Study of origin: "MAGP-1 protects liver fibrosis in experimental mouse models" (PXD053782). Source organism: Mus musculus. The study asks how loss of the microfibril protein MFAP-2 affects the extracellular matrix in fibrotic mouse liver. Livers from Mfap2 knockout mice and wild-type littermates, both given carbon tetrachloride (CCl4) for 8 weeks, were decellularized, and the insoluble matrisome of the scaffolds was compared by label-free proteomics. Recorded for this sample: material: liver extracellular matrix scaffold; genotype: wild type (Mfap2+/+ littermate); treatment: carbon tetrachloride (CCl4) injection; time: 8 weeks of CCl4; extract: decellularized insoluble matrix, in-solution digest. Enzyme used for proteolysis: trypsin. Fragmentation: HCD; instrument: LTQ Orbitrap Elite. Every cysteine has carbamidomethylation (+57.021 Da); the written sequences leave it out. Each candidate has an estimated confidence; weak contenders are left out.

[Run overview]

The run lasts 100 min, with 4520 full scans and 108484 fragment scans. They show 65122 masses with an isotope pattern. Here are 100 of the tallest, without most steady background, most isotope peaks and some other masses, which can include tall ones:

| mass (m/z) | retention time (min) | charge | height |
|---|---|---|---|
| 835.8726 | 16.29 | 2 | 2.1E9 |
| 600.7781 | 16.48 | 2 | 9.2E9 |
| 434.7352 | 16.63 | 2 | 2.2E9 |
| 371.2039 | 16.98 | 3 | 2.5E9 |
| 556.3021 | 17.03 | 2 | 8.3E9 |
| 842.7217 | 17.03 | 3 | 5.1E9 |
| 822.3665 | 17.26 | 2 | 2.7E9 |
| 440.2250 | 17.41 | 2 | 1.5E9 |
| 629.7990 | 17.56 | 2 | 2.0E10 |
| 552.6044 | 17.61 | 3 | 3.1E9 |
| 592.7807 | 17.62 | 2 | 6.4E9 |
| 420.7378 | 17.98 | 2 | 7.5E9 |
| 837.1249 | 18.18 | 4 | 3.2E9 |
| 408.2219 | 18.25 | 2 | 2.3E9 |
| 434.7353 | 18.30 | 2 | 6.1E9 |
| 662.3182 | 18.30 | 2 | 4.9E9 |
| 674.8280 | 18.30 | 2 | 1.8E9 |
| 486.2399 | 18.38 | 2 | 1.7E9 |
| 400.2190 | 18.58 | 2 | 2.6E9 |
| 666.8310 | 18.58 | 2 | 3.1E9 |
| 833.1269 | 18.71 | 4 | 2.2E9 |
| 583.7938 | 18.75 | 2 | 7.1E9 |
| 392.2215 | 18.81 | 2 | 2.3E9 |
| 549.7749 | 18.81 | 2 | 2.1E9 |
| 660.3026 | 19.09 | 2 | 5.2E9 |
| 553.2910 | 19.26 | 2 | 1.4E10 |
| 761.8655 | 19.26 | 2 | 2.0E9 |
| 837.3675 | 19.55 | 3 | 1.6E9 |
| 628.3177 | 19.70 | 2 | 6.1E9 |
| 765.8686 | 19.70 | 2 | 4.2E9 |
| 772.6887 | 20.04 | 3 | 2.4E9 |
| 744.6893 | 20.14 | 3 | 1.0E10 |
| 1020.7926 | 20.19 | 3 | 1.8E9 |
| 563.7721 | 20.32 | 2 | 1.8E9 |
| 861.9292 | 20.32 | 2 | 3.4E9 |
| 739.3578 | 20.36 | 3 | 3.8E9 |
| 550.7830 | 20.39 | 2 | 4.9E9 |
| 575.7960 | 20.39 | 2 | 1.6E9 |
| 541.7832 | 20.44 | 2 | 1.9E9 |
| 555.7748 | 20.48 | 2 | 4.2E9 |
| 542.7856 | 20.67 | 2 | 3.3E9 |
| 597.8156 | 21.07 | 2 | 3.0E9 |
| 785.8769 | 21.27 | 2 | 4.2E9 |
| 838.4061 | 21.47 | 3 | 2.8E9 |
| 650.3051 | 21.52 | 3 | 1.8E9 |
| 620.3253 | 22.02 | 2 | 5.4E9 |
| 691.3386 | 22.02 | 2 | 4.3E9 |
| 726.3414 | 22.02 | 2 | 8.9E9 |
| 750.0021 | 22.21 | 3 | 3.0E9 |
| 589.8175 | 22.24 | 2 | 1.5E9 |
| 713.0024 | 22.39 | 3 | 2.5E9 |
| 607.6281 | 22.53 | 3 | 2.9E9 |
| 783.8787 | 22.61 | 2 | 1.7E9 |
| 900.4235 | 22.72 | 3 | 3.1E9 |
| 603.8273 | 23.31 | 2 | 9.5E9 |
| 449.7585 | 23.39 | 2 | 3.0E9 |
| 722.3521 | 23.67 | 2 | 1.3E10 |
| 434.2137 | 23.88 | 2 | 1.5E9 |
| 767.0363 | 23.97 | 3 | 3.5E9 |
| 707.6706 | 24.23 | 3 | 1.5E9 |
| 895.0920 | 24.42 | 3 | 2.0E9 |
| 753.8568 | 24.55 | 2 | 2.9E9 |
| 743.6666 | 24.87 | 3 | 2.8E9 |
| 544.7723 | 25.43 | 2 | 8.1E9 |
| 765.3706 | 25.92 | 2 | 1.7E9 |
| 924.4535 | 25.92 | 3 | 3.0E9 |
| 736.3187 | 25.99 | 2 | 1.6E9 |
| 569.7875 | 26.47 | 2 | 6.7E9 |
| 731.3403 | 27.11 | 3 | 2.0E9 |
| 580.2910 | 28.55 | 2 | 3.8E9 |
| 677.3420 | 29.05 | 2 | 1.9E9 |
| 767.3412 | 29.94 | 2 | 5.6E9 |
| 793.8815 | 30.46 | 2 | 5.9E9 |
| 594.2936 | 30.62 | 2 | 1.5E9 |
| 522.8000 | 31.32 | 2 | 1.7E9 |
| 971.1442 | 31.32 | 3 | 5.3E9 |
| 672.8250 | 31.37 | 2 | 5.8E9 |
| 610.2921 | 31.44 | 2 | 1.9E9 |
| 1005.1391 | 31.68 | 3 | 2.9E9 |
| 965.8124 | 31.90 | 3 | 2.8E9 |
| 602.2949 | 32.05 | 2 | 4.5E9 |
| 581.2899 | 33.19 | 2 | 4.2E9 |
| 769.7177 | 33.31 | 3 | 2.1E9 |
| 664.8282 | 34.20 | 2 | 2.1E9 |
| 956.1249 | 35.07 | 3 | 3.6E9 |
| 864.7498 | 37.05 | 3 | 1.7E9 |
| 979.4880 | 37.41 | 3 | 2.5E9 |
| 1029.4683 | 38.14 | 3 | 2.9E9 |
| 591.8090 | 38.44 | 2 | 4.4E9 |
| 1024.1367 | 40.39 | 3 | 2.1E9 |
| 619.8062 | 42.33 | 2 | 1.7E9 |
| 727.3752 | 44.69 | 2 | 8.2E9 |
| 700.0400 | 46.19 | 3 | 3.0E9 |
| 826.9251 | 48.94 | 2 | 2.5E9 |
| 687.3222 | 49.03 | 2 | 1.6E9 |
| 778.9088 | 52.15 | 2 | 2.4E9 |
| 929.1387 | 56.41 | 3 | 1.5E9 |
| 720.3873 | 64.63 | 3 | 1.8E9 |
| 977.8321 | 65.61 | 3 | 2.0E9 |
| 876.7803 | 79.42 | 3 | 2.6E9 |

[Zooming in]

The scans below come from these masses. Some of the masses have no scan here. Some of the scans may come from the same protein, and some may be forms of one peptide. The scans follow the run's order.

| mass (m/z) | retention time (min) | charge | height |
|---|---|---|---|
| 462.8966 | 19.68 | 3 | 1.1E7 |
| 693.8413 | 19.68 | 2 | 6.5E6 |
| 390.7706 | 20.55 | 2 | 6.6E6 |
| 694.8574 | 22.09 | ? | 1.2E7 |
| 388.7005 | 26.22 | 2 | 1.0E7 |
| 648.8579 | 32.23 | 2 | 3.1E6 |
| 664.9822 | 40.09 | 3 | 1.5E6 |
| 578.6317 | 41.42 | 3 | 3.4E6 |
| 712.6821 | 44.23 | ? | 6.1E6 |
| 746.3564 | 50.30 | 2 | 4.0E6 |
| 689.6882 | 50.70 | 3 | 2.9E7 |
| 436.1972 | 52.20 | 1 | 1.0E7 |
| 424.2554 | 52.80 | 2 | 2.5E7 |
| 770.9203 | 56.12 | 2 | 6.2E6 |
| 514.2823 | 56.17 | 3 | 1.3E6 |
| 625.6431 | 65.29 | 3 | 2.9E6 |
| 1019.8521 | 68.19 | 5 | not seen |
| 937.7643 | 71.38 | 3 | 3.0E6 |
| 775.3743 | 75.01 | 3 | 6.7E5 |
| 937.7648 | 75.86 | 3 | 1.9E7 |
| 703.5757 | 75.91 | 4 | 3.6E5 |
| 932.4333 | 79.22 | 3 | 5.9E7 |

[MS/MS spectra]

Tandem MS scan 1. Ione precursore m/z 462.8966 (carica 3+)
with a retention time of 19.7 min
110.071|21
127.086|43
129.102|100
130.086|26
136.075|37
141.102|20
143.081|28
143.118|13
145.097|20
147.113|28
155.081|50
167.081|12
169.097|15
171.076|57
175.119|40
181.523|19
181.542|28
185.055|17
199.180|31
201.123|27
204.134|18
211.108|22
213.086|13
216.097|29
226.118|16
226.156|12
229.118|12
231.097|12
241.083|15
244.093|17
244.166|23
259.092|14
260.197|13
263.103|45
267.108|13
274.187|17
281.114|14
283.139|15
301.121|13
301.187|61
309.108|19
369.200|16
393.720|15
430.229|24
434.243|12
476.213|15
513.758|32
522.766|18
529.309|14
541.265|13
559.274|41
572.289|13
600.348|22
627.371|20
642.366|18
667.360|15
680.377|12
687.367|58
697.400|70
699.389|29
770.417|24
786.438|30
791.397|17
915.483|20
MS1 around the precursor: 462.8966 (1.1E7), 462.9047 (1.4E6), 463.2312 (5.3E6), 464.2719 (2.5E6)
Top candidate: NEVEEVKEEGPK
ID confidence: 99%
Alternative assignments: n/a
Peak annotations:
147.113  y_1+
244.166  y_2+
301.187  y_3+
430.229  y_4+
559.274  y_5+
687.367  y_6+
786.438  y_7+
393.720  y_7++
915.483  y_8+
522.766  y_9++
244.093  b_2+
129.102  y_1-H2O+
130.086  y_1-NH3+
226.156  y_2-H2O+
541.265  y_5-H2O+
513.758  y_9-H2O++
216.097  a_2+

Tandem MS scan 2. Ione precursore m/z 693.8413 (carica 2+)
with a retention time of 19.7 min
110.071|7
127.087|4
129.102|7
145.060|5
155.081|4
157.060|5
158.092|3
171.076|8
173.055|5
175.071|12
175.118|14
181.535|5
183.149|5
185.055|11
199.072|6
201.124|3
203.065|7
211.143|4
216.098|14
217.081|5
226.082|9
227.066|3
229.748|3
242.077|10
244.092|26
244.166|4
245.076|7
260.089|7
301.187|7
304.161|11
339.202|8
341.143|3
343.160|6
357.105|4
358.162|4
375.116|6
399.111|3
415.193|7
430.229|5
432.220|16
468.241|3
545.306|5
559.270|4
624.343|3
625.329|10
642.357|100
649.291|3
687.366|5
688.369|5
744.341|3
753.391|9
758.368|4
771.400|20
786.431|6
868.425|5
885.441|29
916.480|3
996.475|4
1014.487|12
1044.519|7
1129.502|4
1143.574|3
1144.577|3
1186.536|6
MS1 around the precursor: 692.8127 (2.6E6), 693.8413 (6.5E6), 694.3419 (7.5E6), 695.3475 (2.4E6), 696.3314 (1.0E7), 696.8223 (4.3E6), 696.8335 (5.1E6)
The same neutral mass as scan 1, in a different charge state and at about the same time. The peaks in common include that scan's b_2+, y_2+, y_3+, y_4+, y_5+, y_6+ and y_7+.
Top candidate: NEVEEVKEEGPK
ID confidence: 99%
Alternative assignments: n/a
Peak annotations:
244.166  y_2+
301.187  y_3+
430.229  y_4+
559.270  y_5+
687.366  y_6+
786.431  y_7+
1044.519  y_9+
244.092  b_2+
343.160  b_3+
129.102  y_1-H2O+
226.082  b_2-H2O+
227.066  b_2-NH3+
216.098  a_2+

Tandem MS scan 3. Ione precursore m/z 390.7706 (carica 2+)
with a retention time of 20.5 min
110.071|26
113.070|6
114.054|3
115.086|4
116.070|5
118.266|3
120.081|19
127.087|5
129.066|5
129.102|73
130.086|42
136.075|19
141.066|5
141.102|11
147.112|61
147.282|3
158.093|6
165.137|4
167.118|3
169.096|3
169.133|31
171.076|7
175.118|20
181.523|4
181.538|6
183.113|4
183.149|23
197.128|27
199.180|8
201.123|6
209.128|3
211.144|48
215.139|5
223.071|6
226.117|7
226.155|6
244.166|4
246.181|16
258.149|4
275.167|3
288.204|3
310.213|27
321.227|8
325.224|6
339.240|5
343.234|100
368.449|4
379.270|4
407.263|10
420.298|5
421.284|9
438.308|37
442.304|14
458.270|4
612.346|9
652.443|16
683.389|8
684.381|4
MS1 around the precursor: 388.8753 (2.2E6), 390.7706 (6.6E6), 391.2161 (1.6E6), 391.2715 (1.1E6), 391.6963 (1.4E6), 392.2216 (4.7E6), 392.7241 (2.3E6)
Top candidate: KPLVPVK
ID confidence: 99%
Alternative assignments: n/a
Peak annotations:
147.112  y_1+
246.181  y_2+
343.234  y_3+
442.304  y_4+
652.443  y_6+
226.155  b_2+
339.240  b_3+
438.308  b_4+
129.102  y_1-H2O+
130.086  y_1-NH3+
325.224  y_3-H2O+
209.128  b_2-NH3+
321.227  b_3-H2O+
420.298  b_4-H2O+
421.284  b_4-NH3+
211.144  b_4-NH3++
169.133  VP-CO internal
197.128  VP internal
310.213  PLV internal
407.263  PLVP internal

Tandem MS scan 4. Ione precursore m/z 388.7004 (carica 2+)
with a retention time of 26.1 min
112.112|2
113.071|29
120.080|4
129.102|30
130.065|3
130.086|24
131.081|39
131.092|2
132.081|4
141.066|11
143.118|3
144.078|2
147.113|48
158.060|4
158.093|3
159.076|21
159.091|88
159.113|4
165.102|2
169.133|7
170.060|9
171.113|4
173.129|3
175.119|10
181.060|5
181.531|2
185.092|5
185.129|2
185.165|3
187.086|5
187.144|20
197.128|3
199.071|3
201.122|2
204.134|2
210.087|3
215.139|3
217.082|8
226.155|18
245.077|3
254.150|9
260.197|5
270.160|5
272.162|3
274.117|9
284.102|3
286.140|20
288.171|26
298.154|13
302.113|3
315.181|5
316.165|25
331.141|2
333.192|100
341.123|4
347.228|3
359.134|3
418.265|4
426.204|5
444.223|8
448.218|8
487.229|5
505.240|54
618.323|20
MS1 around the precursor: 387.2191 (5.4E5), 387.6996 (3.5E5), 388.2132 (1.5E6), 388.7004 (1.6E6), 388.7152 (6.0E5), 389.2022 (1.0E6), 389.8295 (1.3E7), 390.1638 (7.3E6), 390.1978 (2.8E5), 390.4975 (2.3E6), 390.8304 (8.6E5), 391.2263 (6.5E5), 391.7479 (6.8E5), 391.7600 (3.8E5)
Top candidate: GTIGDWK
ID confidence: 98%
Alternative assignments: n/a
Peak annotations:
147.113  y_1+
333.192  y_2+
448.218  y_3+
505.240  y_4+
618.323  y_5+
159.076  b_2+
272.162  b_3+
129.102  y_1-H2O+
130.086  y_1-NH3+
315.181  y_2-H2O+
316.165  y_2-NH3+
487.229  y_4-H2O+
141.066  b_2-H2O+
254.150  b_3-H2O+
131.081  a_2+
143.118  IG-CO internal
171.113  IG internal
187.144  TI-CO internal
197.128  TI-H2O internal
215.139  TI internal
274.117  DW-CO internal
286.140  IGD internal
302.113  DW internal
359.134  GDW internal
159.091  imm. W

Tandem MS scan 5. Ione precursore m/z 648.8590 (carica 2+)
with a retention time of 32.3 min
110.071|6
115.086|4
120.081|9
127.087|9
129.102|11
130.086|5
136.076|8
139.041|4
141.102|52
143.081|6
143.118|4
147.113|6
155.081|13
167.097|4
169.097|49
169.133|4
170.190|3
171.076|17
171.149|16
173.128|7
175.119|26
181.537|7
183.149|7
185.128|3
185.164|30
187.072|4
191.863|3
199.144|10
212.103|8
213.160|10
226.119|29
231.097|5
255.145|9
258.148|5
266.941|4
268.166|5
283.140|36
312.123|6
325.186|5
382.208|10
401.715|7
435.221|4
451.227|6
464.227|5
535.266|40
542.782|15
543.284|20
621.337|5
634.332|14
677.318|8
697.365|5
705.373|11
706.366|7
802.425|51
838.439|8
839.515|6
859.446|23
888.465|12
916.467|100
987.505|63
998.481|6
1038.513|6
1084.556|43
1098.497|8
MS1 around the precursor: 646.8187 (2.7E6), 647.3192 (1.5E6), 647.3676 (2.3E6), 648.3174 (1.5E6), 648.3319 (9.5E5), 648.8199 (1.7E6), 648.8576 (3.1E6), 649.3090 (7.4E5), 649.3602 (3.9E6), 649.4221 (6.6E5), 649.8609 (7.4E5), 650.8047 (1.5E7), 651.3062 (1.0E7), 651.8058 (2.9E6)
Top candidate: VLPAGGPAVTCVR
ID confidence: 99%
Alternative assignments: n/a
Peak annotations:
175.119  y_1+
535.266  y_4+
634.332  y_5+
705.373  y_6+
802.425  y_7+
401.715  y_7++
859.446  y_8+
916.467  y_9+
987.505  y_10+
1084.556  y_11+
542.782  y_11++
213.160  b_2+
185.164  a_2+
127.087  GP-CO internal
141.102  PA-CO internal
155.081  GP internal
169.097  PA internal
212.103  GGP internal
226.119  PAG internal
268.166  PAV internal
283.140  PAGG internal
325.186  GPAV internal
451.227  PAGGPA internal

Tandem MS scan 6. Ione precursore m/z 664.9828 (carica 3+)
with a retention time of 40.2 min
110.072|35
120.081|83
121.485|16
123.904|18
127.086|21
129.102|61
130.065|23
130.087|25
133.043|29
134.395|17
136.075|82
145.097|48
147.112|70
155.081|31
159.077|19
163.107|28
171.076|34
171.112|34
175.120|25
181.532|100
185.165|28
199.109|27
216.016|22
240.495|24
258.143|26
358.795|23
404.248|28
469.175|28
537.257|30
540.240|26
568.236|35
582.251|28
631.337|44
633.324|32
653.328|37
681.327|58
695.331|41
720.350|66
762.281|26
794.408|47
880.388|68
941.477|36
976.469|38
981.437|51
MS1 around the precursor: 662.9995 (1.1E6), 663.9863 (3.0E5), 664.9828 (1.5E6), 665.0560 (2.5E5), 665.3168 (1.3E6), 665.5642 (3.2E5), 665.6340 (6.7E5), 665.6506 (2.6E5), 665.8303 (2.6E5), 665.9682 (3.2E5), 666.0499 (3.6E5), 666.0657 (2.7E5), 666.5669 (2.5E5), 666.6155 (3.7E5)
Top candidate: VSDEHLLFATCSNDGTVK
ID confidence: 99%
Alternative assignments: n/a
Peak annotations:
147.112  y_1+
404.248  y_4+
633.324  y_6+
720.350  y_7+
880.388  y_8+
981.437  y_9+
568.236  b_5+
681.327  b_6+
794.408  b_7+
941.477  b_8+
129.102  y_1-H2O+
130.087  y_1-NH3+
540.240  a_5+
653.328  a_6+
110.072  imm. H
120.081  imm. F
133.043  imm. C(cam)

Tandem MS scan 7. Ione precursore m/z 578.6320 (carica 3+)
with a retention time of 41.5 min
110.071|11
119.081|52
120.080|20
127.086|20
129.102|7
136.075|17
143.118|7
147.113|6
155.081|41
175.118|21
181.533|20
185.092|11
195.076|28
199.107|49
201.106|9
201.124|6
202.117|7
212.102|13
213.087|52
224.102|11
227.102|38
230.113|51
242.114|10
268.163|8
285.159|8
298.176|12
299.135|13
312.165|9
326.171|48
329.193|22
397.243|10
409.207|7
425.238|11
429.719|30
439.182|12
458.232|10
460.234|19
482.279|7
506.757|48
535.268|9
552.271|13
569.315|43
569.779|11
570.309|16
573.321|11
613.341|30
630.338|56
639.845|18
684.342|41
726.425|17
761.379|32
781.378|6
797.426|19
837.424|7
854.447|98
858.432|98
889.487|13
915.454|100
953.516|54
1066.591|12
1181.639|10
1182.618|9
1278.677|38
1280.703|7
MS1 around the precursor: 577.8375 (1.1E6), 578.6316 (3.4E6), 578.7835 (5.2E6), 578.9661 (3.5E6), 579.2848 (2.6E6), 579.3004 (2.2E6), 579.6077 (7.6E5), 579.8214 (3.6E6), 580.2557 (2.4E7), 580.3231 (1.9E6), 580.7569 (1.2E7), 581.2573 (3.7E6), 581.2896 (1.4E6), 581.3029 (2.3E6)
Top candidate: TQPEPDIVGLDSGHIR
ID confidence: 99%
Alternative assignments: n/a
Peak annotations:
175.118  y_1+
482.279  y_4+
569.315  y_5+
285.159  y_5++
684.342  y_6+
797.426  y_7+
854.447  y_8+
953.516  y_9+
1066.591  y_10+
1181.639  y_11+
1278.677  y_12+
639.845  y_12++
230.113  b_2+
781.378  b_7+
837.424  y_8-NH3+
212.102  b_2-H2O+
213.087  b_2-NH3+
439.182  b_4-NH3+
202.117  a_2+
326.171  PDI internal
425.238  PDIV internal
110.071  imm. H

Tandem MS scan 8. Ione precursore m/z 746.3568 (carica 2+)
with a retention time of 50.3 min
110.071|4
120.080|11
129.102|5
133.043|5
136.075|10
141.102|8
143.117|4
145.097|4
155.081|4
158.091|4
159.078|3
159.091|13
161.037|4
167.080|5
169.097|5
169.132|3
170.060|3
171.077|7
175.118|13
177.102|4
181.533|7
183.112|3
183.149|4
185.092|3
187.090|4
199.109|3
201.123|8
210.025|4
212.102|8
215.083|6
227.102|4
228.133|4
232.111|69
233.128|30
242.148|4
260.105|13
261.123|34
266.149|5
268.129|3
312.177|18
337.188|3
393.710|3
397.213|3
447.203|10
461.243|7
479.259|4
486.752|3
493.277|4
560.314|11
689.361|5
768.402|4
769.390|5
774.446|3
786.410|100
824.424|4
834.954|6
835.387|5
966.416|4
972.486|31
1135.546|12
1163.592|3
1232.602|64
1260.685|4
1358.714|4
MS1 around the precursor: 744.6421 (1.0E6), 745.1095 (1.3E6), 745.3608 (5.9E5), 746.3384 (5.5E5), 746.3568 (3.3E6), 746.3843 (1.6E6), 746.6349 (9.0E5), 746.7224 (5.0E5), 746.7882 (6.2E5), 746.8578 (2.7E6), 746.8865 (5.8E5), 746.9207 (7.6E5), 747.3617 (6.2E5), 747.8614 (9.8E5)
Top candidate: CVPYWPEVGTQR
ID confidence: 99%
Alternative assignments: n/a
Peak annotations:
175.118  y_1+
461.243  y_4+
560.314  y_5+
689.361  y_6+
786.410  y_7+
393.710  y_7++
972.486  y_8+
486.752  y_8++
1135.546  y_9+
1232.602  y_10+
260.105  b_2+
158.091  y_1-NH3+
768.402  y_7-H2O+
769.390  y_7-NH3+
133.043  a_1+
232.111  a_2+
159.078  GT internal
199.109  PE-CO internal
227.102  PE internal
233.128  PY-CO internal
261.123  PY internal
447.203  PYW internal
136.075  imm. Y
159.091  imm. W

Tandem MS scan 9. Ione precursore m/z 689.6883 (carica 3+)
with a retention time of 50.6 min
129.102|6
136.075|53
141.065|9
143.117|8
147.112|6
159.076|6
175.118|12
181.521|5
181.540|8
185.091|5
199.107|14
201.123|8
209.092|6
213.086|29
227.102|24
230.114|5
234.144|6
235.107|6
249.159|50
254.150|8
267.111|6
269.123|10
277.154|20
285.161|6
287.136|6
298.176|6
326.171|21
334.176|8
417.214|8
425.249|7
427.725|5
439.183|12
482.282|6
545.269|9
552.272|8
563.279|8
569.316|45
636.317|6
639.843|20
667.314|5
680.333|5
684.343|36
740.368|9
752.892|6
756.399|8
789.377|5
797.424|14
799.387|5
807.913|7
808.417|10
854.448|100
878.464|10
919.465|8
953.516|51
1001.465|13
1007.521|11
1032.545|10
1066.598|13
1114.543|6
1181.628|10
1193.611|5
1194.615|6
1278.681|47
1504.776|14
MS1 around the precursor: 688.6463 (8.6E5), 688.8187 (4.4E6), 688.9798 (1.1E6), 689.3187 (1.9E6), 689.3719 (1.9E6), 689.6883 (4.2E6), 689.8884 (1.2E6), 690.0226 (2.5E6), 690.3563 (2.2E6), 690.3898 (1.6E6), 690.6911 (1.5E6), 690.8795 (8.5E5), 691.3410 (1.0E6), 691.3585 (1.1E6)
Compared with scan 7, this peptide measures about 333.17 Da heavier. Shared peaks include scan 7's y_6+, y_7+, y_8+, y_9+, y_10+, y_11+, y_12+ and y_12++. Shifted by that mass: that scan's b_2+ to 563.279 (b_5+ here), b_7+ to 1114.543 (b_10+ here).
Top candidate: YLGTQPEPDIVGLDSGHIR
ID confidence: 99%
Alternative assignments: n/a
Peak annotations:
175.118  y_1+
482.282  y_4+
569.316  y_5+
285.161  y_5++
684.343  y_6+
797.424  y_7+
854.448  y_8+
427.725  y_8++
953.516  y_9+
1066.598  y_10+
1181.628  y_11+
1278.681  y_12+
639.843  y_12++
1504.776  y_14+
752.892  y_14++
277.154  b_2+
334.176  b_3+
563.279  b_5+
789.377  b_7+
1001.465  b_9+
1114.543  b_10+
667.314  y_6-NH3+
807.913  y_15-H2O++
417.214  b_4-H2O+
545.269  b_5-H2O+
249.159  a_2+
141.065  GT-H2O internal
159.076  GT internal
185.091  PD-CO internal
199.107  PE-CO internal
209.092  PE-H2O internal
213.086  PD internal
227.102  PE internal
230.114  TQ internal
269.123  GTQ-H2O internal
287.136  GTQ internal
326.171  PDI internal
439.183  PEPD internal
136.075  imm. Y
808.417  y_15-H2O++ M+1

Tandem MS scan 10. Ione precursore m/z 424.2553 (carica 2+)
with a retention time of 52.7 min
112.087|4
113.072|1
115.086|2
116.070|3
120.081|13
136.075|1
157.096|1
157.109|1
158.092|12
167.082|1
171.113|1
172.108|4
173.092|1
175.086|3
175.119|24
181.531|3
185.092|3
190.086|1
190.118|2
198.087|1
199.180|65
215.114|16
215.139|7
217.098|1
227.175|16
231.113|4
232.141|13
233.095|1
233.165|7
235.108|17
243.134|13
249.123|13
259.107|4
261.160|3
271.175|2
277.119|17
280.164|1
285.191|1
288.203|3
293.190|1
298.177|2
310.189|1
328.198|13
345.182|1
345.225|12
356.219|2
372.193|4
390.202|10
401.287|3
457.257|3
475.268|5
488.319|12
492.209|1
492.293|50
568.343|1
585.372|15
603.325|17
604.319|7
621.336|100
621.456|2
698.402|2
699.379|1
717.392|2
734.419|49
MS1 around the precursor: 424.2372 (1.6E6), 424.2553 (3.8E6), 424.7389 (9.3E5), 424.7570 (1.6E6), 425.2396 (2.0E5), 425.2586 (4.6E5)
Top candidate: ILEFLGR
ID confidence: 98%
Alternative assignments: n/a
Peak annotations:
175.119  y_1+
232.141  y_2+
345.225  y_3+
492.293  y_4+
621.336  y_5+
734.419  y_6+
227.175  b_2+
356.219  b_3+
157.109  y_1-H2O+
158.092  y_1-NH3+
215.114  y_2-NH3+
328.198  y_3-NH3+
475.268  y_4-NH3+
603.325  y_5-H2O+
717.392  y_6-NH3+
199.180  a_2+
171.113  LG internal
215.139  LE-CO internal
233.165  FL-CO internal
243.134  LE internal
249.123  EF-CO internal
259.107  EF-H2O internal
261.160  FL internal
277.119  EF internal
372.193  LEF-H2O internal
390.202  LEF internal
112.087  imm. R-NH3
120.081  imm. F

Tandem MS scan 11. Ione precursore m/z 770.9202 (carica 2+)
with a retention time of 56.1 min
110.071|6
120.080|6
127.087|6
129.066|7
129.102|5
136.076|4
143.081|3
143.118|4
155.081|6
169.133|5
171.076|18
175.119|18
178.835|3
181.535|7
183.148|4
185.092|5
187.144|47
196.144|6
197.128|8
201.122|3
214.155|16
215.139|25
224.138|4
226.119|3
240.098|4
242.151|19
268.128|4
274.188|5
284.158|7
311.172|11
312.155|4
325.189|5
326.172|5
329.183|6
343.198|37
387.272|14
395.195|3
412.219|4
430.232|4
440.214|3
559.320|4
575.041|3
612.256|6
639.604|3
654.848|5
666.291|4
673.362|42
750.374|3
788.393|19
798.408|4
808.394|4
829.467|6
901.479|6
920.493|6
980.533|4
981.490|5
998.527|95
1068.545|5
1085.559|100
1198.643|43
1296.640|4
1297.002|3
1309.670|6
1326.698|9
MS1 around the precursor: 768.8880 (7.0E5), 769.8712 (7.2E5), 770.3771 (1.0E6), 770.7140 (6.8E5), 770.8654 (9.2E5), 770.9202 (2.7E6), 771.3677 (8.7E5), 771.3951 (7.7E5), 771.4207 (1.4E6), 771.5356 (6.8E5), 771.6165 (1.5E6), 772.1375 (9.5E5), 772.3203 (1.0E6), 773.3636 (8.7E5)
Top candidate: TLQISPLDNGDLVR
ID confidence: 99%
Alternative assignments: n/a
Peak annotations:
175.119  y_1+
274.188  y_2+
387.272  y_3+
559.320  y_5+
673.362  y_6+
788.393  y_7+
901.479  y_8+
998.527  y_9+
1085.559  y_10+
1198.643  y_11+
1326.698  y_12+
215.139  b_2+
343.198  b_3+
1309.670  y_12-NH3+
654.848  y_12-H2O++
197.128  b_2-H2O+
325.189  b_3-H2O+
326.172  b_3-NH3+
187.144  a_2+
185.092  SP internal
201.122  IS internal
214.155  LQ-CO internal
242.151  LQ internal
311.172  QIS-H2O internal
329.183  QIS internal
440.214  PLDN internal

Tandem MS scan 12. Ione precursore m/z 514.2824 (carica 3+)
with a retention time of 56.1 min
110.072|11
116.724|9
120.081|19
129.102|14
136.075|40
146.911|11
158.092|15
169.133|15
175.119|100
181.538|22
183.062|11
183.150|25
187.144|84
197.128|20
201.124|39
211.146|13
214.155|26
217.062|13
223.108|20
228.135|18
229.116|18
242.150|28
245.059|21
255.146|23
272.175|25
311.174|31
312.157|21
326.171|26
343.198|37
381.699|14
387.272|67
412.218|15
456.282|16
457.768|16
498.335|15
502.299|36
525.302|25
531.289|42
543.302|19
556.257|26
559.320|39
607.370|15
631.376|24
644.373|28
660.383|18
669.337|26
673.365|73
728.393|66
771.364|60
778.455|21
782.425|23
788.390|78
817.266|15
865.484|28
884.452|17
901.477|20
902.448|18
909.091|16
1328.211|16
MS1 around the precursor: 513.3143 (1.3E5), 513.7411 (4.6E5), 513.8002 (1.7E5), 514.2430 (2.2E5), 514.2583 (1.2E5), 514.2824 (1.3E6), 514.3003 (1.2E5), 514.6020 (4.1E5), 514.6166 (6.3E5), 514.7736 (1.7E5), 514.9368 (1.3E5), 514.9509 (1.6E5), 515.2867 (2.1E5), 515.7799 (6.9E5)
Same neutral mass as scan 11, in a different charge state and at about the same time. The peaks in common include that scan's b_3+, y_1+, y_3+, y_5+, y_6+, y_7+ and y_8+.
Top candidate: TLQISPLDNGDLVR
ID confidence: 99%
Alternative assignments: n/a
Peak annotations:
175.119  y_1+
387.272  y_3+
502.299  y_4+
559.320  y_5+
673.365  y_6+
788.390  y_7+
901.477  y_8+
343.198  b_3+
456.282  b_4+
158.092  y_1-NH3+
771.364  y_7-NH3+
884.452  y_8-NH3+
197.128  b_2-H2O+
326.171  b_3-NH3+
525.302  b_5-H2O+
187.144  a_2+
183.150  PL-CO internal
201.124  IS internal
211.146  PL internal
214.155  LQ-CO internal
229.116  LD internal
242.150  LQ internal

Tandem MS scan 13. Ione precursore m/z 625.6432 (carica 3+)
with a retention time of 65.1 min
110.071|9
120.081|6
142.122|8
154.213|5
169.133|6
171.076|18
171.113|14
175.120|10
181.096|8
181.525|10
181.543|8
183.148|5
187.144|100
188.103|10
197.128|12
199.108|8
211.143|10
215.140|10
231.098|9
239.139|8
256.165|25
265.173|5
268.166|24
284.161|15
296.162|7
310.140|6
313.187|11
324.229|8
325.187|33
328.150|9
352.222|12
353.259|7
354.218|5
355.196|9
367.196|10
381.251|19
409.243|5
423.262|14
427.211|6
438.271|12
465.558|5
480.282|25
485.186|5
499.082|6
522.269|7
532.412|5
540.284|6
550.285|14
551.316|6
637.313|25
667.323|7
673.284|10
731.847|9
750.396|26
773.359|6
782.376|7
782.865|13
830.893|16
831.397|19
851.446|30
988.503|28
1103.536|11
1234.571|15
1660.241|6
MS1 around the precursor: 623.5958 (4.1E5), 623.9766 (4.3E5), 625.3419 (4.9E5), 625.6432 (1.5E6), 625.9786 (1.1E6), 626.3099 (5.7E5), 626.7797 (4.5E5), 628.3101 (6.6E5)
Top candidate: TIPTEVMDHTISPFMR
ID confidence: 99%
Alternative assignments: n/a
Peak annotations:
175.120  y_1+
550.285  y_4+
637.313  y_5+
750.396  y_6+
851.446  y_7+
988.503  y_8+
1103.536  y_9+
1234.571  y_10+
667.323  y_11++
731.847  y_12++
782.376  y_13++
830.893  y_14++
215.140  b_2+
773.359  y_13-H2O++
197.128  b_2-H2O+
187.144  a_2+
171.113  PT-CO internal
181.096  PT-H2O internal
183.148  IP-CO internal
199.108  PT internal
211.143  IP internal
231.098  TE internal
310.140  PTE-H2O internal
328.150  PTE internal
485.186  MDHT internal
673.284  PTEVMD internal
110.071  imm. H
120.081  imm. F
831.397  y_14++ M+1

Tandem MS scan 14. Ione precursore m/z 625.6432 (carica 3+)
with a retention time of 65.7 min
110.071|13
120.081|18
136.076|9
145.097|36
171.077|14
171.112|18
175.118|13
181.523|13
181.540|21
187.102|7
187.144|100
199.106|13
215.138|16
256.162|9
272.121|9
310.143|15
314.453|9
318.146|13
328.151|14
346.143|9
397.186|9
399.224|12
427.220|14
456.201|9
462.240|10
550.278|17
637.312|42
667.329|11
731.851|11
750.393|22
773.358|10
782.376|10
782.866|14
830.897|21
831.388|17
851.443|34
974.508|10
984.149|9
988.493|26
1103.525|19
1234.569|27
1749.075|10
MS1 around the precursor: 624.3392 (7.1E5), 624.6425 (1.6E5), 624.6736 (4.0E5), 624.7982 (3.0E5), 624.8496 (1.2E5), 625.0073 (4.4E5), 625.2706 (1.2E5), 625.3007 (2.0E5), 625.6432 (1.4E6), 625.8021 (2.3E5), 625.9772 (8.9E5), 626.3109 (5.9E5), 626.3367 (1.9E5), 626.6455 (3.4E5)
Same precursor as scan 13. Shared peaks include scan 13's y_7+, y_8+, y_9+, y_10+, y_11++, y_12++, y_13++ and y_14++.
Top candidate: TIPTEVMDHTISPFMR
ID confidence: 99%
Alternative assignments: n/a
Peak annotations:
175.118  y_1+
550.278  y_4+
637.312  y_5+
750.393  y_6+
851.443  y_7+
988.493  y_8+
1103.525  y_9+
1234.569  y_10+
667.329  y_11++
731.851  y_12++
782.376  y_13++
830.897  y_14++
215.138  b_2+
773.358  y_13-H2O++
187.144  a_2+
171.112  PT-CO internal
199.106  PT internal
328.151  PTE internal
346.143  VMD internal
399.224  TISP internal
427.220  PTEV internal
110.071  imm. H
120.081  imm. F

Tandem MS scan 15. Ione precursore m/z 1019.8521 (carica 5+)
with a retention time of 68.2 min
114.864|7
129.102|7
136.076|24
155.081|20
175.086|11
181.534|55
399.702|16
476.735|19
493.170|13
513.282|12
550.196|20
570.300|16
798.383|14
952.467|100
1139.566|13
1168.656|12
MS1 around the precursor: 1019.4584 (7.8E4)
Top candidate: unknown

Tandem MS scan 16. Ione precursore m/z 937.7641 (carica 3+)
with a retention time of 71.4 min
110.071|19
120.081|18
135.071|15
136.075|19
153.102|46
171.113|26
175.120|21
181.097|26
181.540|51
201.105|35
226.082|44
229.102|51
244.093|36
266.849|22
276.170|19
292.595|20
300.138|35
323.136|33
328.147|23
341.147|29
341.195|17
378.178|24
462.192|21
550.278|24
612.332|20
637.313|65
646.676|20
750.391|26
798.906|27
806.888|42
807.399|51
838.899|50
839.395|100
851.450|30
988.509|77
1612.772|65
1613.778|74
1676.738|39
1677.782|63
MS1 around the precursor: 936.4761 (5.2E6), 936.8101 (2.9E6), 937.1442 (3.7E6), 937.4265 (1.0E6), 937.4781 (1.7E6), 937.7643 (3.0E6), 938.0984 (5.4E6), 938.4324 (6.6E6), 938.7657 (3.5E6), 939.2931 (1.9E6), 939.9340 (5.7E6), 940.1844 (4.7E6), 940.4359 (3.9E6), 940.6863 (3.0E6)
Against scan 13, the neutral mass is about 936.36 Da heavier. Shared peaks include scan 13's y_1+, y_4+, y_5+, y_6+, y_7+ and y_8+.
Top candidate: ENPMANYTTIPTEVM(+15.99)DHTISPFMR
ID confidence: 90%
Alternative assignments: n/a
Peak annotations:
175.120  y_1+
550.278  y_4+
637.313  y_5+
750.391  y_6+
851.450  y_7+
988.509  y_8+
838.899  y_14++
244.093  b_2+
341.147  b_3+
226.082  b_2-H2O+
323.136  b_3-H2O+
300.138  PMA internal
110.071  imm. H
120.081  imm. F
136.075  imm. Y
839.395  y_14++ M+1

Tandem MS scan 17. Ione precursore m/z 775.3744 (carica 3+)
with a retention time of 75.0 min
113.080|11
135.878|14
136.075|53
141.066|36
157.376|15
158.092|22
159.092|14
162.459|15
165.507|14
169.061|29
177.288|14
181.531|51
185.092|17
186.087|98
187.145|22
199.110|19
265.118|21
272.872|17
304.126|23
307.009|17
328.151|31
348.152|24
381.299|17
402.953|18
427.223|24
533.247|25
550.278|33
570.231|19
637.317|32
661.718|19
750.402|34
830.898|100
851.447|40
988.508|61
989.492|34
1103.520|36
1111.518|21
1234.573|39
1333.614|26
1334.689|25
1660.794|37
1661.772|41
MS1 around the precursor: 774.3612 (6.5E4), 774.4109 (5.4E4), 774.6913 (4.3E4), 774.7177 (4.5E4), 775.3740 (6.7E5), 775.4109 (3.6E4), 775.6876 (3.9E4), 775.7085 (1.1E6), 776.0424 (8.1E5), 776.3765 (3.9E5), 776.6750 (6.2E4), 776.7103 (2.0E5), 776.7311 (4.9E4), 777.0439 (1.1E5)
Compared with scan 13, the neutral mass is about 449.19 Da heavier. Recurring here: that scan's y_4+, y_5+, y_6+, y_7+, y_8+, y_9+, y_10+ and y_14++.
Top candidate: ANYTTIPTEVMDHTISPFMR
ID confidence: 99%
Alternative assignments: n/a
Peak annotations:
550.278  y_4+
637.317  y_5+
750.402  y_6+
851.447  y_7+
988.508  y_8+
1103.520  y_9+
1234.573  y_10+
1333.614  y_11+
1660.794  y_14+
830.898  y_14++
186.087  b_2+
533.247  y_4-NH3+
169.061  b_2-NH3+
158.092  a_2+
185.092  SP internal
199.110  PT internal
265.118  YT internal
328.151  PTE internal
427.223  PTEV internal
136.075  imm. Y

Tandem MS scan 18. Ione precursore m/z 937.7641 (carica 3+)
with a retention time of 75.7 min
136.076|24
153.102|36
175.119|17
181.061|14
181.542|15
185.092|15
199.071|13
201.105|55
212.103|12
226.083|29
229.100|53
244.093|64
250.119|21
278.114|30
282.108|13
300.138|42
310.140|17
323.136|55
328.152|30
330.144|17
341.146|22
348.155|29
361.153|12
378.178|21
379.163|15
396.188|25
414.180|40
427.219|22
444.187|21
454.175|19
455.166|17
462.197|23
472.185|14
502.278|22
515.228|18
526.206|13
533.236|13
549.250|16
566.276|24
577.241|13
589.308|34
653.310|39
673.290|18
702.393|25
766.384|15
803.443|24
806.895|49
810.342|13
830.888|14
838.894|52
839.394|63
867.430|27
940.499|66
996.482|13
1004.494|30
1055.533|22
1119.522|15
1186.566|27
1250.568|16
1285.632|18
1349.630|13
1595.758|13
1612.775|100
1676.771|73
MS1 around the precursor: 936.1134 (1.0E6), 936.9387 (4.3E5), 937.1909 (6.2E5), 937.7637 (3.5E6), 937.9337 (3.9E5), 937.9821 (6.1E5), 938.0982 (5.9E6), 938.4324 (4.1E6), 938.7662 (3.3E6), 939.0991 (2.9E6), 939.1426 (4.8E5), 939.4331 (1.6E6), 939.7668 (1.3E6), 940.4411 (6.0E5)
The same precursor as scan 16, but 4 min later. A modification may sit on another residue here, which would move the fragments between the two sites. The peaks in common include that scan's b_2+, b_3+, y_1+ and y_14++.
Top candidate: ENPMANYTTIPTEVMDHTISPFM(+15.99)R
ID confidence: 99%
Alternative assignments: n/a
Peak annotations:
175.119  y_1+
566.276  y_4+
653.310  y_5+
766.384  y_6+
867.430  y_7+
1004.494  y_8+
1119.522  y_9+
1250.568  y_10+
1349.630  y_11+
1676.771  y_14+
838.894  y_14++
996.482  y_17++
244.093  b_2+
341.146  b_3+
472.185  b_4+
502.278  y_4-CH4SO+
549.250  y_4-NH3+
589.308  y_5-CH4SO+
702.393  y_6-CH4SO+
803.443  y_7-CH4SO+
940.499  y_8-CH4SO+
1186.566  y_10-CH4SO+
1285.632  y_11-CH4SO+
1612.775  y_14-CH4SO+
806.895  y_14-CH4SO++
226.083  b_2-H2O+
323.136  b_3-H2O+
454.175  b_4-H2O+
455.166  b_4-NH3+
444.187  a_4+
300.138  PMA internal
310.140  PTE-H2O internal
328.152  PTE internal
361.153  NYT-H2O internal
379.163  NYT internal
414.180  NPMA internal
427.219  PTEV internal
577.241  PMANY internal
136.076  imm. Y
839.394  y_14++ M+1

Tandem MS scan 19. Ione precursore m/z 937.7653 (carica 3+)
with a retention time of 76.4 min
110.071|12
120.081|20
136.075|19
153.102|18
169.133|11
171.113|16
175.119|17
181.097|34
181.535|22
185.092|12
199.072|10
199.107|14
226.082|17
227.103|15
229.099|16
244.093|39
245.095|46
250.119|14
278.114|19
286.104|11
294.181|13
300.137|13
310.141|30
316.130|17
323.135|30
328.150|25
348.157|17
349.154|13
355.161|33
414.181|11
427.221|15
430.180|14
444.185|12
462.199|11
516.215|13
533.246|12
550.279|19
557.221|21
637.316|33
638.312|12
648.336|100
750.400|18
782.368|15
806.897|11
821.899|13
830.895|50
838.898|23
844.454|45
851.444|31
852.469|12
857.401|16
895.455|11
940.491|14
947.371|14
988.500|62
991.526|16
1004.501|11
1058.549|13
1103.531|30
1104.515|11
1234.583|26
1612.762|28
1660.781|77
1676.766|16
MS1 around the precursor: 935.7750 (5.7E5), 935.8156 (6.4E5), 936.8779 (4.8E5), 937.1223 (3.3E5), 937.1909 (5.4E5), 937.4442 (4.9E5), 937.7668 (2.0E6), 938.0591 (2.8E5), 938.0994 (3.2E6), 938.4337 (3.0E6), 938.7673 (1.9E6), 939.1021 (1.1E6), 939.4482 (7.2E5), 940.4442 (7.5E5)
Same precursor as scan 16, but 5 min later. A modification may sit on another residue here, which would move the fragments between the two sites. Shared peaks include scan 16's b_2+, y_1+, y_4+, y_5+, y_6+, y_7+ and y_8+.
Top candidate: ENPM(+15.99)ANYTTIPTEVMDHTISPFMR
ID confidence: 90%
Alternative assignments: n/a
Peak annotations:
175.119  y_1+
550.279  y_4+
637.316  y_5+
750.400  y_6+
851.444  y_7+
988.500  y_8+
1103.531  y_9+
1234.583  y_10+
782.368  y_13++
1660.781  y_14+
830.895  y_14++
244.093  b_2+
226.082  b_2-H2O+
323.135  b_3-H2O+
310.141  PTE-H2O internal
316.130  PM(+15.99)A internal
328.150  PTE internal
349.154  ANY internal
427.221  PTEV internal
110.071  imm. H
120.081  imm. F
136.075  imm. Y

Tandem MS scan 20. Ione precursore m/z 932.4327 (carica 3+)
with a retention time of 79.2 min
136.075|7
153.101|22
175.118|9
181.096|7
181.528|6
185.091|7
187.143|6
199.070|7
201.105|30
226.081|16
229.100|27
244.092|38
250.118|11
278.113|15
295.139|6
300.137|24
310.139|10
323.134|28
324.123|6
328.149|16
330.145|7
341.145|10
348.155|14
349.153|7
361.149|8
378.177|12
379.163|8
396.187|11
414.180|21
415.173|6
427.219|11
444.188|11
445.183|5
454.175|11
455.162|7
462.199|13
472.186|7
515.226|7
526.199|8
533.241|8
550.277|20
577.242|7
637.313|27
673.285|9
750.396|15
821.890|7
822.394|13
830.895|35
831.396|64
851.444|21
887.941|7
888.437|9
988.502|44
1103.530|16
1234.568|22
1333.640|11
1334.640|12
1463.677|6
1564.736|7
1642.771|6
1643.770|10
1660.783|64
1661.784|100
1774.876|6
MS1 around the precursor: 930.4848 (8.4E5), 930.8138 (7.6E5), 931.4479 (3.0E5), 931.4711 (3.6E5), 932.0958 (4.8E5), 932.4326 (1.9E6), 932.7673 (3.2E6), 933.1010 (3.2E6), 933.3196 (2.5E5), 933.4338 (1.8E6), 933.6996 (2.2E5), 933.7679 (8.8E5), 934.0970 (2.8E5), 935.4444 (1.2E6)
Against scan 16, this peptide measures about 15.99 Da lighter. Shared peaks include scan 16's b_2+, b_3+, y_1+, y_4+, y_5+, y_6+, y_7+ and y_8+. Moved by the same mass, divided by the ion's charge: scan 16's y_14++ to 830.895.
Top candidate: ENPMANYTTIPTEVMDHTISPFMR
ID confidence: 99%
Alternative assignments: n/a
Peak annotations:
175.118  y_1+
550.277  y_4+
637.313  y_5+
750.396  y_6+
851.444  y_7+
988.502  y_8+
1103.530  y_9+
1234.568  y_10+
1333.640  y_11+
1660.783  y_14+
830.895  y_14++
244.092  b_2+
341.145  b_3+
472.186  b_4+
1642.771  y_14-H2O+
1643.770  y_14-NH3+
821.890  y_14-H2O++
226.081  b_2-H2O+
323.134  b_3-H2O+
324.123  b_3-NH3+
454.175  b_4-H2O+
455.162  b_4-NH3+
526.199  b_5-NH3+
444.188  a_4+
185.091  SP internal
201.105  PM-CO internal
229.100  PM internal
250.118  NY-CO internal
278.113  NY internal
300.137  PMA internal
310.139  PTE-H2O internal
328.149  PTE internal
349.153  ANY internal
361.149  NYT-H2O internal
379.163  NYT internal
414.180  NPMA internal
427.219  PTEV internal
577.242  PMANY internal
673.285  PTEVMD internal
136.075  imm. Y
822.394  y_14-H2O++ M+1
831.396  y_14++ M+1
1334.640  y_11+ M+1
1661.784  y_14+ M+1

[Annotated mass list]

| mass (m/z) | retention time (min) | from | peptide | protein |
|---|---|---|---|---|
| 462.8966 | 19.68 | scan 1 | NEVEEVKEEGPK | Serbp1 |
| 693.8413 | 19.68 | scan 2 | NEVEEVKEEGPK | Serbp1 |
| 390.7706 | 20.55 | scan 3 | KPLVPVK | Sult1a1 |
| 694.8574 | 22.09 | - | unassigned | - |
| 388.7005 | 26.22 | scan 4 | GTIGDWK | Sult1a1 (or a close relative) |
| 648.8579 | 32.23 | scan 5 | VLPAGGPAVTCVR | Inhca |
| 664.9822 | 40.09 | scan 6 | VSDEHLLFATCSNDGTVK | Pik3r4 |
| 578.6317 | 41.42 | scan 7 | TQPEPDIVGLDSGHIR | Tst |
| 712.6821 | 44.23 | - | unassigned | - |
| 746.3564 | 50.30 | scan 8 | CVPYWPEVGTQR | Ptpn6 |
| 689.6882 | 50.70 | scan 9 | YLGTQPEPDIVGLDSGHIR | Tst |
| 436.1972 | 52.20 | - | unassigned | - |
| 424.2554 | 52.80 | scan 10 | ILEFLGR | Sult1a1 |
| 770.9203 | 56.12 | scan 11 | TLQISPLDNGDLVR | Ptpn6 |
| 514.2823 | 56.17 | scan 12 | TLQISPLDNGDLVR | Ptpn6 |
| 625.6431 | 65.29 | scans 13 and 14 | TIPTEVMDHTISPFMR | Sult1a1 |
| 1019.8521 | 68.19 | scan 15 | unassigned | - |
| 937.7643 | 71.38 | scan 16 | ENPMANYTTIPTEVM(+15.99)DHTISPFMR | Sult1a1 |
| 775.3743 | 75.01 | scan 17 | ANYTTIPTEVMDHTISPFMR | Sult1a1 |
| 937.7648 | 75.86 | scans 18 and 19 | ENPMANYTTIPTEVMDHTISPFM(+15.99)R | Sult1a1 |
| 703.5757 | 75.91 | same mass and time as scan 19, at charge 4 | ENPM(+15.99)ANYTTIPTEVMDHTISPFMR | Sult1a1 |
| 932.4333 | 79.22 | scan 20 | ENPMANYTTIPTEVMDHTISPFMR | Sult1a1 |

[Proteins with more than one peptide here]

- Scans 3, 4, 10, 13, 14, 16, 17, 18, 19 and 20: 6 peptides of Sulfotransferase (Sult1a1, E9QNL5). These scans cover residues 13-19, 210-216, 237-260 and 262-268 of its 298 residues. 1 of the peptides could also come from a close relative.
- Scans 7 and 9: 2 peptides of Thiosulfate sulfurtransferase (Tst, P52196). These scans cover residues 188-206 of its 297 residues.
- Scans 8, 11 and 12: 2 peptides of Tyrosine-protein phosphatase non-receptor type 6 (Ptpn6, P29351). These scans cover residues 361-372 and 394-407 of its 595 residues.